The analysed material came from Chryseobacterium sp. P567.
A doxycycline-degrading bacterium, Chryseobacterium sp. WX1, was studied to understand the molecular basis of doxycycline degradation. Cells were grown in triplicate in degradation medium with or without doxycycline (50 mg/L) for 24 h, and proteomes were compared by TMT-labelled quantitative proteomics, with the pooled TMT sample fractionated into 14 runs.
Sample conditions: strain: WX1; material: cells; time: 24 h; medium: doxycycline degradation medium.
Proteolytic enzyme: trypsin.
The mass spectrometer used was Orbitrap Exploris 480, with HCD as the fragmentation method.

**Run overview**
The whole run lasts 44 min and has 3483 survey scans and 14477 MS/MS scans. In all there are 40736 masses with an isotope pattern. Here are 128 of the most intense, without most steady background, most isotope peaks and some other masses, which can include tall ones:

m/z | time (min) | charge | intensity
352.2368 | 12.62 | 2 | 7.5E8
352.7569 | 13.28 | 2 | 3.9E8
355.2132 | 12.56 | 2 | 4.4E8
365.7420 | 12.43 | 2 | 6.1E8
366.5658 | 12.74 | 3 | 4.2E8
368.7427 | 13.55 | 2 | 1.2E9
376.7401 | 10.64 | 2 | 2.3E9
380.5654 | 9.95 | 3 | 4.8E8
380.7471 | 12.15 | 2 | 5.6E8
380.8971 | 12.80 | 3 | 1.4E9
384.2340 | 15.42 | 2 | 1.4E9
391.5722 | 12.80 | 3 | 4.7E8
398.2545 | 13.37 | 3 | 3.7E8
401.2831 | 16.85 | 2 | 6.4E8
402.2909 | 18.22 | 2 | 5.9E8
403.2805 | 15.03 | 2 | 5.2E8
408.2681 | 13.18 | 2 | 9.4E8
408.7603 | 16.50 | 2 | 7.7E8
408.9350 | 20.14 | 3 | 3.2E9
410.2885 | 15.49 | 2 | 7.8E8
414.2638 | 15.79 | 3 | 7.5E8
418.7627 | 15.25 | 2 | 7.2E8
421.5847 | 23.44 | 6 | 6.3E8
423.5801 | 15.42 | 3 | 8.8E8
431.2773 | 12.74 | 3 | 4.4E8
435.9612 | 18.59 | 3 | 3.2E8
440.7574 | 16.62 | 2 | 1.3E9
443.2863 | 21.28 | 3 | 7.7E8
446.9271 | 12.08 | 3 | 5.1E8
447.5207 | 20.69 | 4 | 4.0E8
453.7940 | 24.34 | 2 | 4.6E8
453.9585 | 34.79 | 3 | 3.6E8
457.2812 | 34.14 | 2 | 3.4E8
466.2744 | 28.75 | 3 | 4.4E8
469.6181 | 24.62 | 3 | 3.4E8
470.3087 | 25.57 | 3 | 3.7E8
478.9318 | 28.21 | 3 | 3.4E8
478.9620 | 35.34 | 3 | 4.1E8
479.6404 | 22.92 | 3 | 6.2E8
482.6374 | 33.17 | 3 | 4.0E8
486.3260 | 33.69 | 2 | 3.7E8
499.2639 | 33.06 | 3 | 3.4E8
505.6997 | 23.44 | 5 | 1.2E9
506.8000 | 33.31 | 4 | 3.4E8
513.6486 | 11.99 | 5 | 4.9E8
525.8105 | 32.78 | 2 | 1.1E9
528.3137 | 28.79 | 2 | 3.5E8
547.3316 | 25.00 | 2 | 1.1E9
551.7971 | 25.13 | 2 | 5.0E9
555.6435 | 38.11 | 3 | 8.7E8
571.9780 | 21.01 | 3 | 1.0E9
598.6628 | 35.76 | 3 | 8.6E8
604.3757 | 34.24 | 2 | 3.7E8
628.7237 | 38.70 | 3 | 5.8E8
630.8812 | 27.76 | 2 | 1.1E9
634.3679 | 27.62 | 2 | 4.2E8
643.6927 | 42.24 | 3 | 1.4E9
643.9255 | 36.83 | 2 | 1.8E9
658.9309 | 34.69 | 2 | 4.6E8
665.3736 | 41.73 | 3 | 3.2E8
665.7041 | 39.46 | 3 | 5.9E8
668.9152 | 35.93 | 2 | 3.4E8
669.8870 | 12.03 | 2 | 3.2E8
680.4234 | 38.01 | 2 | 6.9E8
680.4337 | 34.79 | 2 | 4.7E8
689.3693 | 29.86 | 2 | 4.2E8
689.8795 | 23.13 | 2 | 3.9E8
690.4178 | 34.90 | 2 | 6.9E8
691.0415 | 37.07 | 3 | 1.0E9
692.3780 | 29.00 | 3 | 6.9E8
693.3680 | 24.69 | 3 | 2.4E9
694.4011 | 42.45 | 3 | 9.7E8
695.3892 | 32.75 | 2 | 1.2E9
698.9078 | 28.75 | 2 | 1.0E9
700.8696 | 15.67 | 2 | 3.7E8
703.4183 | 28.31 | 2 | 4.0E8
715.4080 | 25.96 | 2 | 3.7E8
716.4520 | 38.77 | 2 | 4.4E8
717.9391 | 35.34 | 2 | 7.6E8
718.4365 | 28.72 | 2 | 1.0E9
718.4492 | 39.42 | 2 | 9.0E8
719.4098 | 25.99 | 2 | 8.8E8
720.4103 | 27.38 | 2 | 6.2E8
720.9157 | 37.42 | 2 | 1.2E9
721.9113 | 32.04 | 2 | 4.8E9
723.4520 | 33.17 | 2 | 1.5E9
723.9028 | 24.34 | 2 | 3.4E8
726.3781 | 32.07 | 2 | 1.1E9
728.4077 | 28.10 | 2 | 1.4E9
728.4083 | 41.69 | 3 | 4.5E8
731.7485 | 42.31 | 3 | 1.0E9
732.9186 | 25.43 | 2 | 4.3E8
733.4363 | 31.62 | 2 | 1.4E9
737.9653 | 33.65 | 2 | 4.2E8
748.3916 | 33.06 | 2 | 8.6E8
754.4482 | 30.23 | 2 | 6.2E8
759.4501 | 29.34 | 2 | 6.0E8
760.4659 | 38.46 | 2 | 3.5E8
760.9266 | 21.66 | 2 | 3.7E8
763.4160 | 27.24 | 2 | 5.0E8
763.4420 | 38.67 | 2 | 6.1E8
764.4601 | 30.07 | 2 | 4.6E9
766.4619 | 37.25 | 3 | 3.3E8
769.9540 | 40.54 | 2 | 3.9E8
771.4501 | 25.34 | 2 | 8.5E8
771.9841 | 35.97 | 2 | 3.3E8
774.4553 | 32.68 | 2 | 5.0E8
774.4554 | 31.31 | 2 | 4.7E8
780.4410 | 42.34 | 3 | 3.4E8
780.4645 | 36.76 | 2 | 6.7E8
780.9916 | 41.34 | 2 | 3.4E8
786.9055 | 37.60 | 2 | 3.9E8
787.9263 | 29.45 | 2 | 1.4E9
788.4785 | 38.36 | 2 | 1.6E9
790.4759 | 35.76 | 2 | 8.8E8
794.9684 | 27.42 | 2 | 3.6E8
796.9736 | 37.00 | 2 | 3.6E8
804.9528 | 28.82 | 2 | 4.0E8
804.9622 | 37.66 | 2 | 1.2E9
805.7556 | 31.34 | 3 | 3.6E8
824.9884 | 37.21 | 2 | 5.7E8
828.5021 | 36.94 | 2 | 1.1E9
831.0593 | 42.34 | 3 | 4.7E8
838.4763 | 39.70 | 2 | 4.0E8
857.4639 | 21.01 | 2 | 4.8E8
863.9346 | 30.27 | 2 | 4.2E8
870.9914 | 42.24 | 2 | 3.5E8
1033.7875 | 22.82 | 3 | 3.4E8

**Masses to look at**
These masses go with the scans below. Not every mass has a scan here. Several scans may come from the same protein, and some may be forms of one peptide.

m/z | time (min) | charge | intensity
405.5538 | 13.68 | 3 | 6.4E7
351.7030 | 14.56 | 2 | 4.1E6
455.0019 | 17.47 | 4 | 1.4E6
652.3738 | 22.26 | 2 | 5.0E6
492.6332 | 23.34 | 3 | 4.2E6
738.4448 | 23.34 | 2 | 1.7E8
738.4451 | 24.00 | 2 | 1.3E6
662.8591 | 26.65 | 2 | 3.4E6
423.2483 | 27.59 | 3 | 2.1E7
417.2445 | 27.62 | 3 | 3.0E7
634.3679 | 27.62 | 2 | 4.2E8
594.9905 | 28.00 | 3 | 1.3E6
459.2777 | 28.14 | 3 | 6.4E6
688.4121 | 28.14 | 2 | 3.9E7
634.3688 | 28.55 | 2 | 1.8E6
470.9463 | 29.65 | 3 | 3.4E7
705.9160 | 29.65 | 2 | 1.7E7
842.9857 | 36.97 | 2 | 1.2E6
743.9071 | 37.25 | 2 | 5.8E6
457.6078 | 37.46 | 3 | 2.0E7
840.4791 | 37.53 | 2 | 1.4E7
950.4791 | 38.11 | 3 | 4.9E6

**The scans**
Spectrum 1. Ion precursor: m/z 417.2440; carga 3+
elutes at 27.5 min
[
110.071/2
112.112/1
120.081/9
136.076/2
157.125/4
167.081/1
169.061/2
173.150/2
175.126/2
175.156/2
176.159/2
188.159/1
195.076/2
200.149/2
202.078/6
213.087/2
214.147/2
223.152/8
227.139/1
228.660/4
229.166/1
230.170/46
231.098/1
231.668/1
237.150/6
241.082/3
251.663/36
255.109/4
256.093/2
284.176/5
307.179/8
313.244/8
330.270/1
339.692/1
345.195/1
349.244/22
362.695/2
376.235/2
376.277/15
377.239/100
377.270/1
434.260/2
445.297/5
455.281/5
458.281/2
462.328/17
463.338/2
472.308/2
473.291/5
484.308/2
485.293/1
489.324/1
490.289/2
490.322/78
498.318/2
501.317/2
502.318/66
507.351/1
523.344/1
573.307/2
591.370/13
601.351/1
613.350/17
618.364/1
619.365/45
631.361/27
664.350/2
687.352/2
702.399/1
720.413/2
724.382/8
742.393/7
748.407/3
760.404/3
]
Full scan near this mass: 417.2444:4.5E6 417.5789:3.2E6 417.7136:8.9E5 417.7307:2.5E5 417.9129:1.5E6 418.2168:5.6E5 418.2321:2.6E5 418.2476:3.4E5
Peptide call: (tmt)-FLEEGS(-h2o)K(tmt), 90%
From: Translation initiation factor IF-3 (infC, A0A1Z3W0L9, Chryseobacterium indologenes)
What each peak is: 376.28 -> y1, 445.30 -> y2, 223.15 -> y2^2, 502.32 -> y3, 251.66 -> y3^2, 631.36 -> y4, 760.40 -> y5, 377.24 -> b1, 490.32 -> b2, 619.37 -> b3, 748.41 -> b4, 214.15 -> y2-H2O^2, 484.31 -> y3-H2O, 485.29 -> y3-NH3, 613.35 -> y4-H2O, 307.18 -> y4-H2O^2, 742.39 -> y5-H2O, 472.31 -> b2-H2O, 601.35 -> b3-H2O, 349.24 -> a1, 462.33 -> a2, 591.37 -> a3, 720.41 -> a4, 256.09 -> int. EGS(-h2o), 120.08 -> immonium F, 230.17 -> cleaved tag

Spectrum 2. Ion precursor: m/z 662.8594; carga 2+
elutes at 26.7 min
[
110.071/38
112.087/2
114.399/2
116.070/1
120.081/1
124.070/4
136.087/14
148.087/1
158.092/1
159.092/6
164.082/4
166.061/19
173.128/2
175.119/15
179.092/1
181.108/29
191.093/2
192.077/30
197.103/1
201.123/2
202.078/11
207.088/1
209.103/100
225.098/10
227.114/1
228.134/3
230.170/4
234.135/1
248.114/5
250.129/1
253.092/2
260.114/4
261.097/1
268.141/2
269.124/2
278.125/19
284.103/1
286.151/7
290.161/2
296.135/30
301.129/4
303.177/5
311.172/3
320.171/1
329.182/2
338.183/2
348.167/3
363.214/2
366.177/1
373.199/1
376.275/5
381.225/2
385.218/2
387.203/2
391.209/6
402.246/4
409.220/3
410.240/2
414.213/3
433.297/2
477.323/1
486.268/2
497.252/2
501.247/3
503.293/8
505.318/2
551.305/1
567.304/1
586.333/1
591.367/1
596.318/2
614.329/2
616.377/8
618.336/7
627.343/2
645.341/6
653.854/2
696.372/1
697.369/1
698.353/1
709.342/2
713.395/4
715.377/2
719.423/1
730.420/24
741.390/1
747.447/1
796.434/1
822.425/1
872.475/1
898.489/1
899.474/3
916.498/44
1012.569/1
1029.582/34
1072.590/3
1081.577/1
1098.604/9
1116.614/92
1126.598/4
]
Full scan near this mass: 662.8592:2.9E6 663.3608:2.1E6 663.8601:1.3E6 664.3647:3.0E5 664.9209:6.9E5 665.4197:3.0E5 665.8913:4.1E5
Peptide call: AHSLWNLTVQR, 99%
From: Cupin-like domain-containing protein (EU348_19335, A0A411DS56, Chryseobacterium indologenes)
What each peak is: 175.12 -> y1, 303.18 -> y2, 402.25 -> y3, 503.29 -> y4, 616.38 -> y5, 730.42 -> y6, 916.50 -> y7, 1029.58 -> y8, 1116.61 -> y9, 627.34 -> y10^2, 209.10 -> b2, 296.14 -> b3, 409.22 -> b4, 709.34 -> b6, 822.43 -> b7, 158.09 -> y1-NH3, 286.15 -> y2-NH3, 385.22 -> y3-NH3, 486.27 -> y4-NH3, 713.40 -> y6-NH3, 898.49 -> y7-H2O, 899.47 -> y7-NH3, 1098.60 -> y9-H2O, 618.34 -> y10-H2O^2, 191.09 -> b2-H2O, 278.13 -> b3-H2O, 391.21 -> b4-H2O, 181.11 -> a2, 268.14 -> a3, 381.23 -> a4, 653.85 -> parent-H2O^2, 173.13 -> int. SL-CO, 197.10 -> int. HS-CO, 201.12 -> int. SL, 207.09 -> int. HS-H2O, 225.10 -> int. HS, 228.13 -> int. NL, 301.13 -> int. WN, 311.17 -> int. NLT-H2O, 320.17 -> int. HSL-H2O, 329.18 -> int. NLT, 338.18 -> int. HSL, 387.20 -> int. SLW, 414.21 -> int. LWN, 501.25 -> int. SLWN, 110.07 -> immonium H, 112.09 -> immonium R-NH3, 159.09 -> immonium W

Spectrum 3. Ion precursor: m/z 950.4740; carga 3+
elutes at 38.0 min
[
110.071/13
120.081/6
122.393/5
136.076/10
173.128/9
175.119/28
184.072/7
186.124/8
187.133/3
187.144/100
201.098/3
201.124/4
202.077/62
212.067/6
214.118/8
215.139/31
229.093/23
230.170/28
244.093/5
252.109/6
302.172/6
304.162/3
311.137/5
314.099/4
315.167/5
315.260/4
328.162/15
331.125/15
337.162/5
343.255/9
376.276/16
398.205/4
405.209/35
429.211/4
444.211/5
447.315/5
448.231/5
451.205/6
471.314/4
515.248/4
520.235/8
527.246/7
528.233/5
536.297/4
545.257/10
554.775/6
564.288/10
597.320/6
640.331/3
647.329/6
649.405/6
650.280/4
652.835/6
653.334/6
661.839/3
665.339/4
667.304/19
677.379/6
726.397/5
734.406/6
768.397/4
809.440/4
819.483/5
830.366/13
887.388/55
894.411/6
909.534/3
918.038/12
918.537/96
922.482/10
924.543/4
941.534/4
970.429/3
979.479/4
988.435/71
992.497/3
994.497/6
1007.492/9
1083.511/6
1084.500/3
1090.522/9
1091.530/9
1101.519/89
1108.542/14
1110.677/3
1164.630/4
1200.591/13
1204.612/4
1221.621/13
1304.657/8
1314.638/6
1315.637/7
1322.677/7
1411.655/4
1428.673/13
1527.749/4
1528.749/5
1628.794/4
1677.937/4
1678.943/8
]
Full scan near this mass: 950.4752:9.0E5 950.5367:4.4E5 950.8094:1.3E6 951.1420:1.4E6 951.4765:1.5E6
Peptide call: TLSNEIAQHNITVNNVLTGYFDTER, 99%
From: SDR family oxidoreductase (EU348_11450, A0A411DN09, Chryseobacterium indologenes)
What each peak is: 175.12 -> y1, 304.16 -> y2, 405.21 -> y3, 520.24 -> y4, 667.30 -> y5, 830.37 -> y6, 887.39 -> y7, 988.44 -> y8, 1101.52 -> y9, 1200.59 -> y10, 1314.64 -> y11, 1428.67 -> y12, 1527.75 -> y13, 1628.79 -> y14, 215.14 -> b2, 302.17 -> b3, 545.26 -> b5, 994.50 -> b9, 1108.54 -> b10, 554.78 -> b10^2, 1221.62 -> b11, 1322.68 -> b12, 661.84 -> b12^2, 768.40 -> b14^2, 252.11 -> y4-NH3^2, 650.28 -> y5-NH3, 970.43 -> y8-H2O, 1083.51 -> y9-H2O, 1084.50 -> y9-NH3, 1411.66 -> y12-NH3, 398.21 -> b4-H2O, 527.25 -> b5-H2O, 528.23 -> b5-NH3, 640.33 -> b6-H2O, 1090.52 -> b10-H2O, 1304.66 -> b12-H2O, 652.84 -> b12-H2O^2, 653.33 -> b12-NH3^2, 922.48 -> b17-H2O^2, 187.14 -> a2, 173.13 -> int. LS-CO, 186.12 -> int. VN-CO, 201.10 -> int. NN-CO, 201.12 -> int. LS, 214.12 -> int. VN, 229.09 -> int. NN, 244.09 -> int. NE, 311.14 -> int. YF, 315.17 -> int. LSN, 328.16 -> int. VNN, 331.13 -> int. SNE, 337.16 -> int. AQH, 429.21 -> int. TVNN, 444.21 -> int. LSNE, 451.21 -> int. AQHN, 110.07 -> immonium H, 120.08 -> immonium F, 136.08 -> immonium Y, 1091.53 -> b10-H2O iso1, 1315.64 -> y11 iso1, 1528.75 -> y13 iso1

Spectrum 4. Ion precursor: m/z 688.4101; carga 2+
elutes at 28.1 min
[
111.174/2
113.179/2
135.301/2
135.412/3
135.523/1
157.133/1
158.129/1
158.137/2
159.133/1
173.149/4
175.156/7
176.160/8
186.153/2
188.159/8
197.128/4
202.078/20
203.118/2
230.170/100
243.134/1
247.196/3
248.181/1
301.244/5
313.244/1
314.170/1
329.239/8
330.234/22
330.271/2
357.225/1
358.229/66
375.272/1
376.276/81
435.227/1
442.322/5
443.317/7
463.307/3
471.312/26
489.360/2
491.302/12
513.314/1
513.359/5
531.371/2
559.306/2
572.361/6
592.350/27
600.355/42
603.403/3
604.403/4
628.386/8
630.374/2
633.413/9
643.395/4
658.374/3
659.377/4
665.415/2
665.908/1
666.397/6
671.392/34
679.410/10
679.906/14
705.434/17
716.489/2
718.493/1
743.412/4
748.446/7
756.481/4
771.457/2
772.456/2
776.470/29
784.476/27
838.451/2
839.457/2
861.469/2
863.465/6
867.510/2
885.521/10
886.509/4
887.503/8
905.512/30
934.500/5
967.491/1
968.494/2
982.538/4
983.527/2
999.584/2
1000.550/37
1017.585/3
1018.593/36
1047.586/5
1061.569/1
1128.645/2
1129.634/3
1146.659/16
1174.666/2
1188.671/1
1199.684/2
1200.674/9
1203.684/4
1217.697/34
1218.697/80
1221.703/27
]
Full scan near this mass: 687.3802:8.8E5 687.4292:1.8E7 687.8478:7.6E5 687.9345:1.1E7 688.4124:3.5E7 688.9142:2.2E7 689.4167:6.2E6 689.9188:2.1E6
Peptide call: (tmt)-VLAN(deam)DGISK(tmt), 99%
From: 3-phosphoglycerate dehydrogenase (EU348_21270, A0A411DT63, Chryseobacterium indologenes)
What each peak is: 376.28 -> y1, 463.31 -> y2, 633.41 -> y4, 748.45 -> y5, 863.47 -> y6, 934.50 -> y7, 1047.59 -> y8, 329.24 -> b1, 442.32 -> b2, 513.36 -> b3, 628.39 -> b4, 743.41 -> b5, 1000.55 -> b8, 982.54 -> b8-H2O, 983.53 -> b8-NH3, 301.24 -> a1, 679.41 -> parent-H2O^2, 679.91 -> parent-NH3^2, 230.17 -> cleaved tag

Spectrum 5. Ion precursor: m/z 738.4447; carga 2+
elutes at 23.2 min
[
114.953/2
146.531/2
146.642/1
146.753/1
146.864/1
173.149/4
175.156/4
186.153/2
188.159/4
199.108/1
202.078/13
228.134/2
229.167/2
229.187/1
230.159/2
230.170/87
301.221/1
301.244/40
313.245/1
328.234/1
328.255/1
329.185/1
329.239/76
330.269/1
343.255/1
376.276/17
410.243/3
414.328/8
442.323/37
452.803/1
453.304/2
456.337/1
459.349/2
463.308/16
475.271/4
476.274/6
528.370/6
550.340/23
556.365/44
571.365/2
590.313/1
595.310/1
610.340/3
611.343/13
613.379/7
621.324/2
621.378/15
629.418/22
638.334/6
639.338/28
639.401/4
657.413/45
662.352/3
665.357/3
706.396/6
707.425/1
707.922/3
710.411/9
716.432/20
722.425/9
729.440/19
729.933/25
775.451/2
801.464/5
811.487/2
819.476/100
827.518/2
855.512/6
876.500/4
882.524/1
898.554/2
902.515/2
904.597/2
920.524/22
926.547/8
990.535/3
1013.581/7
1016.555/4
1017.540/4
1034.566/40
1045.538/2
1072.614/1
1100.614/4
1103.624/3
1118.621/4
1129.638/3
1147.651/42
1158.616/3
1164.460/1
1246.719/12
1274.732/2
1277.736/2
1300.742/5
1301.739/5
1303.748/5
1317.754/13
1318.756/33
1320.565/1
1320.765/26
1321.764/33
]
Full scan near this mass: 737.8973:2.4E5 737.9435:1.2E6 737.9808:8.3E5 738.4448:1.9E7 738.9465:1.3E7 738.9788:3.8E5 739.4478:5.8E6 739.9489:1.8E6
Peptide call: (tmt)-VINTPTASSK(tmt), 99%
From: 3-phosphoglycerate dehydrogenase (EU348_21270, A0A411DT63, Chryseobacterium indologenes)
What each peak is: 376.28 -> y1, 463.31 -> y2, 550.34 -> y3, 621.38 -> y4, 722.43 -> y5, 819.48 -> y6, 410.24 -> y6^2, 920.52 -> y7, 1034.57 -> y8, 1147.65 -> y9, 329.24 -> b1, 442.32 -> b2, 556.37 -> b3, 657.41 -> b4, 855.51 -> b6, 926.55 -> b7, 1013.58 -> b8, 1100.61 -> b9, 801.46 -> y6-H2O, 902.52 -> y7-H2O, 1016.56 -> y8-H2O, 1017.54 -> y8-NH3, 1129.64 -> y9-H2O, 639.40 -> b4-H2O, 301.24 -> a1, 414.33 -> a2, 528.37 -> a3, 629.42 -> a4, 827.52 -> a6, 898.55 -> a7, 1072.61 -> a9, 729.44 -> parent-H2O^2, 729.93 -> parent-NH3^2, 199.11 -> int. TP, 228.13 -> int. IN, 230.17 -> cleaved tag

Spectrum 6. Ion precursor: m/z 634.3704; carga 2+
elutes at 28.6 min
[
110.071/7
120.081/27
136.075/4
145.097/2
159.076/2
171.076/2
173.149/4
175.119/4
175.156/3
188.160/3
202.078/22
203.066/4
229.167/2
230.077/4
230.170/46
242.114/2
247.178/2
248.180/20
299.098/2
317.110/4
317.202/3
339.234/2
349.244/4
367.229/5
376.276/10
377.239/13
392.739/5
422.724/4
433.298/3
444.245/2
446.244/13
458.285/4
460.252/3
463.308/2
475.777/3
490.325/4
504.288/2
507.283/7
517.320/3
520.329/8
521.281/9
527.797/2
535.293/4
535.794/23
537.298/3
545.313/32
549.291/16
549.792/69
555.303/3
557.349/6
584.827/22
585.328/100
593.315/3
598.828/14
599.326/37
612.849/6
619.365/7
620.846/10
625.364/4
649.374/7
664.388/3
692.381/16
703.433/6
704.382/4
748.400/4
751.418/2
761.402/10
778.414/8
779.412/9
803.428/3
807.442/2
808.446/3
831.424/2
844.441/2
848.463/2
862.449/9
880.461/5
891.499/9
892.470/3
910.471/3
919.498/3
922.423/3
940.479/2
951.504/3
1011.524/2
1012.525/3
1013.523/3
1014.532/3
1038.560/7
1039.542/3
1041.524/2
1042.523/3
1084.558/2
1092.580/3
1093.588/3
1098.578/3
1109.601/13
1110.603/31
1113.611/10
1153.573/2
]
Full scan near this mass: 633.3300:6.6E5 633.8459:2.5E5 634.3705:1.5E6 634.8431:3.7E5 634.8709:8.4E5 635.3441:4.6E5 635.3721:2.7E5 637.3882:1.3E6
Relative to scan 1, the neutral mass is about 18.02 Da heavier. The peaks in common include scan 1's b1, b2, b3, b4 and y1. Moved by the same mass: that scan's y2 to 463.31, y3 to 520.33, y4 to 649.37, y5 to 778.41.
Peptide call: (tmt)-FLEEGSK(tmt), 99%
From: Translation initiation factor IF-3 (infC, A0A1Z3W0L9, Chryseobacterium indologenes)
What each peak is: 376.28 -> y1, 463.31 -> y2, 520.33 -> y3, 649.37 -> y4, 778.41 -> y5, 891.50 -> y6, 377.24 -> b1, 490.33 -> b2, 619.37 -> b3, 748.40 -> b4, 892.47 -> b6, 349.24 -> a1, 625.36 -> parent-H2O^2, 120.08 -> immonium F, 230.17 -> cleaved tag

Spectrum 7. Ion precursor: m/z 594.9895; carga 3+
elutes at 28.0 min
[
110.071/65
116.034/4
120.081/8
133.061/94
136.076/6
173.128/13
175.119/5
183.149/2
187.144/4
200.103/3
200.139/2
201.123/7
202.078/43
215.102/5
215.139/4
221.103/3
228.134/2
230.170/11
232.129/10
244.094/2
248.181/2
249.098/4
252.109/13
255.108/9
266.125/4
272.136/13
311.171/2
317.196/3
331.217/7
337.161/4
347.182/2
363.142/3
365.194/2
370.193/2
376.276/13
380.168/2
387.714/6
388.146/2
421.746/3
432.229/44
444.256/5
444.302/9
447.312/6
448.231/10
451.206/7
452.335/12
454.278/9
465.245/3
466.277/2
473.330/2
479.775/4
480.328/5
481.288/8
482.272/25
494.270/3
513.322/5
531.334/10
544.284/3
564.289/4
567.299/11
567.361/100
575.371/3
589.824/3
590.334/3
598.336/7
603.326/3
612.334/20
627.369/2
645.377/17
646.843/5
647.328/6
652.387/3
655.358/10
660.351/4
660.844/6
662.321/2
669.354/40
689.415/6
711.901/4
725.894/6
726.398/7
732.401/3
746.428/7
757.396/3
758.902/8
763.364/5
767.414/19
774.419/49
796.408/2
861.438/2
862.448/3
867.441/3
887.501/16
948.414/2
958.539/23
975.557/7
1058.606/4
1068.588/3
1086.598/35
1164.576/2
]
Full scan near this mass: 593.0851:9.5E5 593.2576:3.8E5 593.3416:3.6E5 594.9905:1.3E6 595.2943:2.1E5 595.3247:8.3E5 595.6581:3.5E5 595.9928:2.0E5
Peptide call: (tmt)-TLSNEIAQHNITVN, 99%
From: SDR family oxidoreductase (EU348_11450, A0A411DN09, Chryseobacterium indologenes)
What each peak is: 133.06 -> y1, 232.13 -> y2, 331.22 -> b1, 444.30 -> b2, 531.33 -> b3, 645.38 -> b4, 774.42 -> b5, 887.50 -> b6, 958.54 -> b7, 1086.60 -> b8, 612.33 -> b9^2, 669.35 -> b10^2, 725.89 -> b11^2, 116.03 -> y1-NH3, 215.10 -> y2-NH3, 513.32 -> b3-H2O, 627.37 -> b4-H2O, 757.40 -> b5-NH3, 1068.59 -> b8-H2O, 603.33 -> b9-H2O^2, 660.35 -> b10-H2O^2, 660.84 -> b10-NH3^2, 767.41 -> b12-H2O^2, 746.43 -> a5, 1058.61 -> a8, 173.13 -> int. LS-CO, 187.14 -> int. IT-CO, 200.10 -> int. AQ, 200.14 -> int. NI-CO, 201.12 -> int. LS, 215.14 -> int. IT, 228.13 -> int. NI, 244.09 -> int. NE, 252.11 -> int. HN, 266.13 -> int. QH, 337.16 -> int. AQH, 365.19 -> int. HNI, 380.17 -> int. QHN, 451.21 -> int. AQHN, 110.07 -> immonium H, 230.17 -> cleaved tag, 726.40 -> b11^2 iso1

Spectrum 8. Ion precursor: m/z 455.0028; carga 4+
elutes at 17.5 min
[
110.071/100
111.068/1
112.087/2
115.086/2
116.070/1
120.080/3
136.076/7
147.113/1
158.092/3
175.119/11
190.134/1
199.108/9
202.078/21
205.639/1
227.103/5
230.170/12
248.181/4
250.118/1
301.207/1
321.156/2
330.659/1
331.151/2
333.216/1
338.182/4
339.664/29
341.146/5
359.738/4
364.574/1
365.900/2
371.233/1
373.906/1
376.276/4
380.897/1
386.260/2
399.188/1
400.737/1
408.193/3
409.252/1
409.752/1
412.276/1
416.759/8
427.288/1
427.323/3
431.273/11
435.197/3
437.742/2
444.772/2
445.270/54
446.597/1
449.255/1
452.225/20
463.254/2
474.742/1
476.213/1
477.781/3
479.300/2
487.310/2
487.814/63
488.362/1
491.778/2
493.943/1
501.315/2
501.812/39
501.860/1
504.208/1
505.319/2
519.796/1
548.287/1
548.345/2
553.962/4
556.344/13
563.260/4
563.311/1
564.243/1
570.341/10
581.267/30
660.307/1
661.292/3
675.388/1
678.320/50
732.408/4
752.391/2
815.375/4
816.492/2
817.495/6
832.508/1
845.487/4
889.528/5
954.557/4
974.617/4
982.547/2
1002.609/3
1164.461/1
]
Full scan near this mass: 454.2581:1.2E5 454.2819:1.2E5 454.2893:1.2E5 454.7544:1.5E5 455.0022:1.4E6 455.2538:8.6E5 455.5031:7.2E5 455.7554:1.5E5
Peptide call: (tmt)-MK(tmt)NGIHPENYR, 99%
From: Large ribosomal subunit protein bL31B (rpmE2, A0A1N7QWA3, Chryseobacterium gambrini)
What each peak is: 175.12 -> y1, 338.18 -> y2, 452.23 -> y3, 581.27 -> y4, 678.32 -> y5, 339.66 -> y5^2, 815.38 -> y6, 408.19 -> y6^2, 359.74 -> b2^2, 832.51 -> b3, 416.76 -> b3^2, 889.53 -> b4, 445.27 -> b4^2, 1002.61 -> b5, 501.81 -> b5^2, 570.34 -> b6^2, 493.94 -> b9^3, 158.09 -> y1-NH3, 321.16 -> y2-NH3, 435.20 -> y3-NH3, 563.26 -> y4-H2O, 564.24 -> y4-NH3, 660.31 -> y5-H2O, 661.29 -> y5-NH3, 330.66 -> y5-H2O^2, 331.15 -> y5-NH3^2, 399.19 -> y6-H2O^2, 333.22 -> a1, 974.62 -> a5, 199.11 -> int. PE-CO, 227.10 -> int. PE, 341.15 -> int. PEN, 504.21 -> int. PENY, 110.07 -> immonium H, 112.09 -> immonium R-NH3, 136.08 -> immonium Y, 230.17 -> cleaved tag

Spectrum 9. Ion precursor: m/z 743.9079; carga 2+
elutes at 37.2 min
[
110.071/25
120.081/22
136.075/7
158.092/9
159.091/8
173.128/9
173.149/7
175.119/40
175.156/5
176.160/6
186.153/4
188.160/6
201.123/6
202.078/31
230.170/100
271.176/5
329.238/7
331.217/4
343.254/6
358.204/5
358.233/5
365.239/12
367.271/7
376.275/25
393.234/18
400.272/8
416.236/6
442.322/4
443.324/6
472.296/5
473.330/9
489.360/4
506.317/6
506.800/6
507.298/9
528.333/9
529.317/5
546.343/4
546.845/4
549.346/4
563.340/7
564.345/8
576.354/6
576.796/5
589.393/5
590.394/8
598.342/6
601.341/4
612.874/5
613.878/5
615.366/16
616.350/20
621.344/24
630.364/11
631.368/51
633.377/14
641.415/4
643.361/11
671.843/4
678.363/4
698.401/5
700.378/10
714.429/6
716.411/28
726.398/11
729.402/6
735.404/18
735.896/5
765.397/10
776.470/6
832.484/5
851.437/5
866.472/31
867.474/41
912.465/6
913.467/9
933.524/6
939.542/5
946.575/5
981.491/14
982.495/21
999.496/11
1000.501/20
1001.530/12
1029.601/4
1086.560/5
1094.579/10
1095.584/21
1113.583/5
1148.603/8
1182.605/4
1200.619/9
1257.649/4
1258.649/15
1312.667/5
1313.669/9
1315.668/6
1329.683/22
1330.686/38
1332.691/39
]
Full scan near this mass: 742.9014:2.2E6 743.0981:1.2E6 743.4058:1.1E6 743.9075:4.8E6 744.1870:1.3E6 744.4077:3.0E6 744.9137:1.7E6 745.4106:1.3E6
Peptide call: (tmt)-YLDGSFSISLR, 99%
From: Cupin-like domain-containing protein (EU348_19335, A0A411DS56, Chryseobacterium indologenes)
What each peak is: 175.12 -> y1, 866.47 -> y8, 981.49 -> y9, 1094.58 -> y10, 393.23 -> b1, 506.32 -> b2, 621.34 -> b3, 678.36 -> b4, 765.40 -> b5, 912.47 -> b6, 999.50 -> b7, 158.09 -> y1-NH3, 271.18 -> y2-NH3, 358.20 -> y3-NH3, 365.24 -> a1, 120.08 -> immonium F, 136.08 -> immonium Y, 230.17 -> cleaved tag

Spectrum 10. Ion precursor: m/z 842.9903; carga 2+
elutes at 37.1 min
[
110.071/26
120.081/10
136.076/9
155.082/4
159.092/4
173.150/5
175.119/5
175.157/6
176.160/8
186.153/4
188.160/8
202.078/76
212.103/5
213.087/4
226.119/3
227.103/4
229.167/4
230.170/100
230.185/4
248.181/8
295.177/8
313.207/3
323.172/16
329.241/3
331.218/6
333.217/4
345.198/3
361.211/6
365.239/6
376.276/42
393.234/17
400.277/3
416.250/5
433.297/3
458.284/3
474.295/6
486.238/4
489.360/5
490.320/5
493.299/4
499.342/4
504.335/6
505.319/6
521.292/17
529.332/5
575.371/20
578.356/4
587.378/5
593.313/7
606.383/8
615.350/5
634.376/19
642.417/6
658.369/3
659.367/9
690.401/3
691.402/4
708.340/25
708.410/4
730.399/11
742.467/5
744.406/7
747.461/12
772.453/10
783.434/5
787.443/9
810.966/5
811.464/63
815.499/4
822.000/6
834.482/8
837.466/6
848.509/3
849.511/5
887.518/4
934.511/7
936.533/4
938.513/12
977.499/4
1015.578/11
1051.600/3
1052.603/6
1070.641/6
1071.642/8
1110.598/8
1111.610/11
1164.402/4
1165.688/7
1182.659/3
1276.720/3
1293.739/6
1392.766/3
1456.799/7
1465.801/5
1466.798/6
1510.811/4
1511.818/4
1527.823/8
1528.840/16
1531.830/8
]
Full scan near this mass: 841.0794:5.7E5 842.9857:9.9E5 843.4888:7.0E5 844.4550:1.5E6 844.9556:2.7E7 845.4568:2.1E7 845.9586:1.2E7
Peptide call: (tmt)-YQLLTFDAQK(tmt), 99%
From: Efflux transporter outer membrane subunit (EU348_22150, A0A411DTT7, Chryseobacterium indologenes)
What each peak is: 376.28 -> y1, 504.34 -> y2, 575.37 -> y3, 690.40 -> y4, 837.47 -> y5, 938.51 -> y6, 1051.60 -> y7, 393.23 -> b1, 521.29 -> b2, 634.38 -> b3, 747.46 -> b4, 848.51 -> b5, 1110.60 -> b7, 365.24 -> a1, 493.30 -> a2, 606.38 -> a3, 834.48 -> parent-NH3^2, 120.08 -> immonium F, 136.08 -> immonium Y, 230.17 -> cleaved tag

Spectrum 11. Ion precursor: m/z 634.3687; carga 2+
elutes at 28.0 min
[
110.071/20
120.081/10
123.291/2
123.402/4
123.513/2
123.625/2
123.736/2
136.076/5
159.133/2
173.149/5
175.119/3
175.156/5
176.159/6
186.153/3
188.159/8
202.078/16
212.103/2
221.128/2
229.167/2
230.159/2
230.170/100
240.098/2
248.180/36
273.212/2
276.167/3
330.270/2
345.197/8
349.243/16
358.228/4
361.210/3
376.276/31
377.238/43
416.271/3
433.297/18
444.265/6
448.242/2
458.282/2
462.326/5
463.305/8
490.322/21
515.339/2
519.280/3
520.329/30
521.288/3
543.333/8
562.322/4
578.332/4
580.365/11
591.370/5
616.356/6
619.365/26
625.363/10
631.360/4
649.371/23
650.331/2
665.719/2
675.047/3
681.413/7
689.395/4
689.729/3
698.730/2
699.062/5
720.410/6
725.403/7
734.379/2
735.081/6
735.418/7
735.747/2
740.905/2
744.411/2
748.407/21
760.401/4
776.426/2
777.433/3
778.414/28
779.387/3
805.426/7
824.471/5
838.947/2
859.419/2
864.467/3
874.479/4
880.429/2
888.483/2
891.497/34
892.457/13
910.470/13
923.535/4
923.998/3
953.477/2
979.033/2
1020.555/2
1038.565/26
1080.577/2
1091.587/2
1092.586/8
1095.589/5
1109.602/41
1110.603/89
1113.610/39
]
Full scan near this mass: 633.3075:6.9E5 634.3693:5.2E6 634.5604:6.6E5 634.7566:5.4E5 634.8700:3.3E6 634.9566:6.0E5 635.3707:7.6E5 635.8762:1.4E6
Same precursor as scan 6. Recurring here: scan 6's b4, b6, y1, y2, y3, y4, y5 and y6.
Peptide call: (tmt)-FLEEGSK(tmt), 98%
From: Translation initiation factor IF-3 (infC, A0A1Z3W0L9, Chryseobacterium indologenes)
What each peak is: 376.28 -> y1, 463.31 -> y2, 520.33 -> y3, 649.37 -> y4, 778.41 -> y5, 891.50 -> y6, 377.24 -> b1, 490.32 -> b2, 619.37 -> b3, 748.41 -> b4, 805.43 -> b5, 892.46 -> b6, 631.36 -> y4-H2O, 760.40 -> y5-H2O, 874.48 -> y6-NH3, 349.24 -> a1, 462.33 -> a2, 591.37 -> a3, 720.41 -> a4, 777.43 -> a5, 864.47 -> a6, 625.36 -> parent-H2O^2, 120.08 -> immonium F, 230.17 -> cleaved tag

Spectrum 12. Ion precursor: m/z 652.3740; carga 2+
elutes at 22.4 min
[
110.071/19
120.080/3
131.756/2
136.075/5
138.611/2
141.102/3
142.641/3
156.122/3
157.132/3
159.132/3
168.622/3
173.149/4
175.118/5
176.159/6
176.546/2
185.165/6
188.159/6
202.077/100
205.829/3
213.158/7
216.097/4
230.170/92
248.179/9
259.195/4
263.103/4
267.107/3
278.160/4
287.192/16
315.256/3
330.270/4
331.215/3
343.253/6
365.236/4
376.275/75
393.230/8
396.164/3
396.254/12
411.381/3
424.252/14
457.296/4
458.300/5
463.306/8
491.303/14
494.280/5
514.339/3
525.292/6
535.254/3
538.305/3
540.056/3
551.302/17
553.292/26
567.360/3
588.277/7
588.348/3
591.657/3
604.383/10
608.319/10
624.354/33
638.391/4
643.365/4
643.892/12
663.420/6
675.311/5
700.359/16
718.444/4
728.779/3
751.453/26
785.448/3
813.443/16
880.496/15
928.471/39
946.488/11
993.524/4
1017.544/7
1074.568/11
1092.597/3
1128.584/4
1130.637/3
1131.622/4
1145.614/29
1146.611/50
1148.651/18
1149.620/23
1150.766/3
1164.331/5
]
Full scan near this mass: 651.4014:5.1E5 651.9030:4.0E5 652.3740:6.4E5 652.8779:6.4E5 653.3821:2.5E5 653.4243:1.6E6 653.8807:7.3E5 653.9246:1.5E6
Peptide call: (tmt)-GHEFLDK(tmt), 99%
From: Ribosomal RNA small subunit methyltransferase A (rsmA, A0A411DLH7, Chryseobacterium indologenes)
What each peak is: 376.28 -> y1, 491.30 -> y2, 604.38 -> y3, 751.45 -> y4, 880.50 -> y5, 287.19 -> b1, 424.25 -> b2, 553.29 -> b3, 700.36 -> b4, 813.44 -> b5, 928.47 -> b6, 259.20 -> a1, 396.25 -> a2, 525.29 -> a3, 785.45 -> a5, 643.37 -> parent-H2O^2, 110.07 -> immonium H, 120.08 -> immonium F, 230.17 -> cleaved tag

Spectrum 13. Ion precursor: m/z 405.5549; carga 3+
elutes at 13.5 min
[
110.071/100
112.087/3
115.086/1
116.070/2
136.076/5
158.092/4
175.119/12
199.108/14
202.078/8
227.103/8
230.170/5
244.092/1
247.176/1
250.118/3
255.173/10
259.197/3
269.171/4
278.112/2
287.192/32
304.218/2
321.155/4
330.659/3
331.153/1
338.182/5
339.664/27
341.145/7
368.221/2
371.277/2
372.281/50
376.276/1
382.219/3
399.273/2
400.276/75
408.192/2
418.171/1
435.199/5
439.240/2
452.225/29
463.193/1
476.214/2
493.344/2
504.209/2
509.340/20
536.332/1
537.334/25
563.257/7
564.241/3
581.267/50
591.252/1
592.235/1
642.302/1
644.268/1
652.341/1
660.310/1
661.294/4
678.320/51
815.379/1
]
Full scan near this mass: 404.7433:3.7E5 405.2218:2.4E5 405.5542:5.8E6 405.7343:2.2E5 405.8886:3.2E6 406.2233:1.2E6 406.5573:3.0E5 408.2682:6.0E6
Against scan 8, the neutral mass is about 602.34 Da lighter. Recurring here: scan 8's y1, y2, y3, y4, y5, y5^2, y6 and y6^2. Shifted by that mass, divided by the ion's charge: scan 8's b4 to 287.19 (b1 here), b5 to 400.28 (b2 here), b6^2 to 269.17 (b3^2 here).
Peptide call: (tmt)-GIHPENYR, 99%
From: Large ribosomal subunit protein bL31B (rpmE2, A0A1N7QWA3, Chryseobacterium gambrini)
What each peak is: 175.12 -> y1, 338.18 -> y2, 452.23 -> y3, 581.27 -> y4, 678.32 -> y5, 339.66 -> y5^2, 815.38 -> y6, 408.19 -> y6^2, 287.19 -> b1, 400.28 -> b2, 537.33 -> b3, 269.17 -> b3^2, 382.22 -> b5^2, 439.24 -> b6^2, 158.09 -> y1-NH3, 321.16 -> y2-NH3, 435.20 -> y3-NH3, 563.26 -> y4-H2O, 564.24 -> y4-NH3, 660.31 -> y5-H2O, 661.29 -> y5-NH3, 330.66 -> y5-H2O^2, 331.15 -> y5-NH3^2, 259.20 -> a1, 372.28 -> a2, 509.34 -> a3, 199.11 -> int. PE-CO, 227.10 -> int. PE, 244.09 -> int. EN, 250.12 -> int. NY-CO, 278.11 -> int. NY, 341.15 -> int. PEN, 504.21 -> int. PENY, 110.07 -> immonium H, 112.09 -> immonium R-NH3, 136.08 -> immonium Y, 230.17 -> cleaved tag

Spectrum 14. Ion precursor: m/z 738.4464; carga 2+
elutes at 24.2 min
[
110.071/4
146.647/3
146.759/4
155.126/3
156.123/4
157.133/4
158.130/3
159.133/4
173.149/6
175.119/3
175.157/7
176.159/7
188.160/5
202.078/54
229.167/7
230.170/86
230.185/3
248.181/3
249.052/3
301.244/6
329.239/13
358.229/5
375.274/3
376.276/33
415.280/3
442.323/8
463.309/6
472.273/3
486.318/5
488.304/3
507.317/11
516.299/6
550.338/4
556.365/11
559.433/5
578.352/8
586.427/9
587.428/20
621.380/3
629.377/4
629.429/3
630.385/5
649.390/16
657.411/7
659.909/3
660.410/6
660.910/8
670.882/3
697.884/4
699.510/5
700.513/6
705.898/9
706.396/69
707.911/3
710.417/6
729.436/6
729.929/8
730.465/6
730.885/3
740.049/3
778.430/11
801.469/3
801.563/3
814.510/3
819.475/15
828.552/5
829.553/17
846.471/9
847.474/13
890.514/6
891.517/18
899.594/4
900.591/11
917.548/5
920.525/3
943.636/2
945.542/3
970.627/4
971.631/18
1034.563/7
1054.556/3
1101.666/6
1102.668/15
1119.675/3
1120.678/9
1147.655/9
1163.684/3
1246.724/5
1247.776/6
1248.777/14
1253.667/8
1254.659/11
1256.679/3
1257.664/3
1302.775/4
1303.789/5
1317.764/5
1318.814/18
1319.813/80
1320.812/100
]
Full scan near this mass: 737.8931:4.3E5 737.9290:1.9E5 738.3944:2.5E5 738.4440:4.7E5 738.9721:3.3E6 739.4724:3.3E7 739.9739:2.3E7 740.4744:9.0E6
Same precursor as scan 5. Shared peaks include scan 5's y1, y2, y3, y4, y6, y7, y8 and y9.
Peptide call: (tmt)-VINTPTASSK(tmt), 90%
From: 3-phosphoglycerate dehydrogenase (EU348_21270, A0A411DT63, Chryseobacterium indologenes)
What each peak is: 376.28 -> y1, 463.31 -> y2, 550.34 -> y3, 621.38 -> y4, 819.48 -> y6, 920.53 -> y7, 1034.56 -> y8, 1147.66 -> y9, 329.24 -> b1, 442.32 -> b2, 556.37 -> b3, 657.41 -> b4, 801.47 -> y6-H2O, 301.24 -> a1, 729.44 -> parent-H2O^2, 729.93 -> parent-NH3^2, 230.17 -> cleaved tag

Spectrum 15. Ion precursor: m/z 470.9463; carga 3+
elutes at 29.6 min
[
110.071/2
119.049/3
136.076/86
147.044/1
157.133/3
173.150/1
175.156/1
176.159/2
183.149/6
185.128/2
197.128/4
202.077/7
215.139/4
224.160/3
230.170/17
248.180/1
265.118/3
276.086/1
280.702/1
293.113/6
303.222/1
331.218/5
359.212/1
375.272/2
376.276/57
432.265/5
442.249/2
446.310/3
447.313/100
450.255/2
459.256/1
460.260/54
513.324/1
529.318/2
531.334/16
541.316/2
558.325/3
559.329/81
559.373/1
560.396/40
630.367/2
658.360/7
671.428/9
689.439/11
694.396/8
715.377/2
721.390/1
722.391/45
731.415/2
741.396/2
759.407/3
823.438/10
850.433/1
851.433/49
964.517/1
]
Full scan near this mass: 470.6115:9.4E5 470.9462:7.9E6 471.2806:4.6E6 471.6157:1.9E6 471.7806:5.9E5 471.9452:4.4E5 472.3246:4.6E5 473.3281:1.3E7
Peptide call: (tmt)-TEVYELAK(tmt), 99%
From: NH(3)-dependent NAD(+) synthetase (nadE, A0A411DJC9, Chryseobacterium indologenes)
What each peak is: 376.28 -> y1, 447.31 -> y2, 224.16 -> y2^2, 560.40 -> y3, 280.70 -> y3^2, 689.44 -> y4, 331.22 -> b1, 460.26 -> b2, 559.33 -> b3, 722.39 -> b4, 851.43 -> b5, 964.52 -> b6, 671.43 -> y4-H2O, 442.25 -> b2-H2O, 541.32 -> b3-H2O, 303.22 -> a1, 432.27 -> a2, 531.33 -> a3, 694.40 -> a4, 823.44 -> a5, 157.13 -> int. LA-CO, 185.13 -> int. LA, 265.12 -> int. YE-CO, 293.11 -> int. YE, 136.08 -> immonium Y, 230.17 -> cleaved tag

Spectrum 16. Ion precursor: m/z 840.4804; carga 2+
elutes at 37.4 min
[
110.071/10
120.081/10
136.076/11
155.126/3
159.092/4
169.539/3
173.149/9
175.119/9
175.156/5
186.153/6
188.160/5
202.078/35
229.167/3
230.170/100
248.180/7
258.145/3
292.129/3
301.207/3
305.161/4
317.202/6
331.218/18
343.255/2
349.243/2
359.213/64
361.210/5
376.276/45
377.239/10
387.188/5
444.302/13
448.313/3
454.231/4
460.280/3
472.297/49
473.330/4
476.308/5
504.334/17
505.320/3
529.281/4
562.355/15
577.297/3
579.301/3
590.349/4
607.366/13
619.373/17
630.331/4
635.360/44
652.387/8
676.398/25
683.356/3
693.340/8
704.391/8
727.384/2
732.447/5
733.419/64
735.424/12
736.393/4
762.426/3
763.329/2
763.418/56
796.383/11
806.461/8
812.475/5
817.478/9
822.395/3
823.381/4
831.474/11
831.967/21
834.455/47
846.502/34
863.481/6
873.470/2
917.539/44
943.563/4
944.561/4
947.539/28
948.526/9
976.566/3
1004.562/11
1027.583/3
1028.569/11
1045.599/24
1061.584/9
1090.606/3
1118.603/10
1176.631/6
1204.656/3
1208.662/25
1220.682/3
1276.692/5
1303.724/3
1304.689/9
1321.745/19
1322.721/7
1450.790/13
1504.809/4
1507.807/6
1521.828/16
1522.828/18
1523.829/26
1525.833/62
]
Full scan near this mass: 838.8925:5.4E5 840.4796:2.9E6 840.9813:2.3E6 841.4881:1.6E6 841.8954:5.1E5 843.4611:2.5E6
Peptide call: (tmt)-ELYQALGGGWK(tmt), 99%
From: Efflux transporter outer membrane subunit (EU348_22150, A0A411DTT7, Chryseobacterium indologenes)
What each peak is: 376.28 -> y1, 562.36 -> y2, 619.37 -> y3, 676.40 -> y4, 733.42 -> y5, 846.50 -> y6, 917.54 -> y7, 1045.60 -> y8, 1208.66 -> y9, 1321.75 -> y10, 359.21 -> b1, 472.30 -> b2, 635.36 -> b3, 763.42 -> b4, 834.46 -> b5, 947.54 -> b6, 1004.56 -> b7, 1061.58 -> b8, 1118.60 -> b9, 1304.69 -> b10, 1028.57 -> y8-NH3, 331.22 -> a1, 444.30 -> a2, 607.37 -> a3, 735.42 -> a4, 806.46 -> a5, 976.57 -> a7, 1090.61 -> a9, 1276.69 -> a10, 831.47 -> parent-H2O^2, 831.97 -> parent-NH3^2, 292.13 -> int. YQ, 136.08 -> immonium Y, 159.09 -> immonium W, 230.17 -> cleaved tag

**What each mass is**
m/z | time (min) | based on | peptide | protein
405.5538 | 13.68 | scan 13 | (tmt)-GIHPENYR | rpmE2
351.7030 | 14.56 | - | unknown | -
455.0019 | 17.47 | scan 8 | (tmt)-MK(tmt)NGIHPENYR | rpmE2
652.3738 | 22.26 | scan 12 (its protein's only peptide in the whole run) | (tmt)-GHEFLDK(tmt) | rsmA (rests on one peptide)
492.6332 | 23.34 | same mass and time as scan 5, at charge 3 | (tmt)-VINTPTASSK(tmt) | 3-phosphoglycerate dehydrogenase (A0A411DT63)
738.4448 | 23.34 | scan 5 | (tmt)-VINTPTASSK(tmt) | 3-phosphoglycerate dehydrogenase (A0A411DT63)
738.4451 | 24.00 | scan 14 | (tmt)-VINTPTASSK(tmt) | 3-phosphoglycerate dehydrogenase (A0A411DT63)
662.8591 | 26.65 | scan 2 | AHSLWNLTVQR | Cupin-like domain-containing protein (A0A411DS56)
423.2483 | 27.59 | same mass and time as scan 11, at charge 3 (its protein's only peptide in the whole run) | (tmt)-FLEEGSK(tmt) | infC (rests on one peptide)
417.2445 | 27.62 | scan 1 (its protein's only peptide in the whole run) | (tmt)-FLEEGS(-h2o)K(tmt) | infC (rests on one peptide)
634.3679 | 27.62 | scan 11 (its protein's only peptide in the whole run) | (tmt)-FLEEGSK(tmt) | infC (rests on one peptide)
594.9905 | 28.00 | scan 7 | (tmt)-TLSNEIAQHNITVN | SDR family oxidoreductase (A0A411DN09)
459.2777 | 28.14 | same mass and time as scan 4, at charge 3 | (tmt)-VLAN(deam)DGISK(tmt) | 3-phosphoglycerate dehydrogenase (A0A411DT63)
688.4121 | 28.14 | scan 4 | (tmt)-VLAN(deam)DGISK(tmt) | 3-phosphoglycerate dehydrogenase (A0A411DT63)
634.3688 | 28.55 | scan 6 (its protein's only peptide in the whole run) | (tmt)-FLEEGSK(tmt) | infC (rests on one peptide)
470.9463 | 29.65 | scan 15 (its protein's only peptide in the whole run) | (tmt)-TEVYELAK(tmt) | nadE (rests on one peptide)
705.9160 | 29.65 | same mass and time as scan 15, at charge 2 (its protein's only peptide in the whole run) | (tmt)-TEVYELAK(tmt) | nadE (rests on one peptide)
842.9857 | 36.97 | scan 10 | (tmt)-YQLLTFDAQK(tmt) | Efflux transporter outer membrane subunit (A0A411DTT7)
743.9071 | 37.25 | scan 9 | (tmt)-YLDGSFSISLR | Cupin-like domain-containing protein (A0A411DS56)
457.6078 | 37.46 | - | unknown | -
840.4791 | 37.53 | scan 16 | (tmt)-ELYQALGGGWK(tmt) | Efflux transporter outer membrane subunit (A0A411DTT7)
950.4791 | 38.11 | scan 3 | TLSNEIAQHNITVNNVLTGYFDTER | SDR family oxidoreductase (A0A411DN09)

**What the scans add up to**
- Scans 2 and 9: 2 peptides of Cupin-like domain-containing protein (EU348_19335, A0A411DS56, Chryseobacterium indologenes). These scans cover residues 227-237 and 247-257 of its 293 residues.
- Scans 3 and 7: 2 peptides of SDR family oxidoreductase (EU348_11450, A0A411DN09, Chryseobacterium indologenes). These scans cover residues 170-194 of its 262 residues.
- Scans 4, 5 and 14: 2 peptides of 3-phosphoglycerate dehydrogenase (EU348_21270, A0A411DT63, Chryseobacterium indologenes). These scans cover residues 3-11 and 90-99 of its 321 residues.
- Scans 8 and 13: 2 peptides of Large ribosomal subunit protein bL31B (rpmE2, A0A1N7QWA3, Chryseobacterium gambrini). These scans cover residues 1-11 of its 83 residues.
- Scans 10 and 16: 2 peptides of Efflux transporter outer membrane subunit (EU348_22150, A0A411DTT7, Chryseobacterium indologenes). These scans cover residues 187-196 and 461-471 of its 471 residues.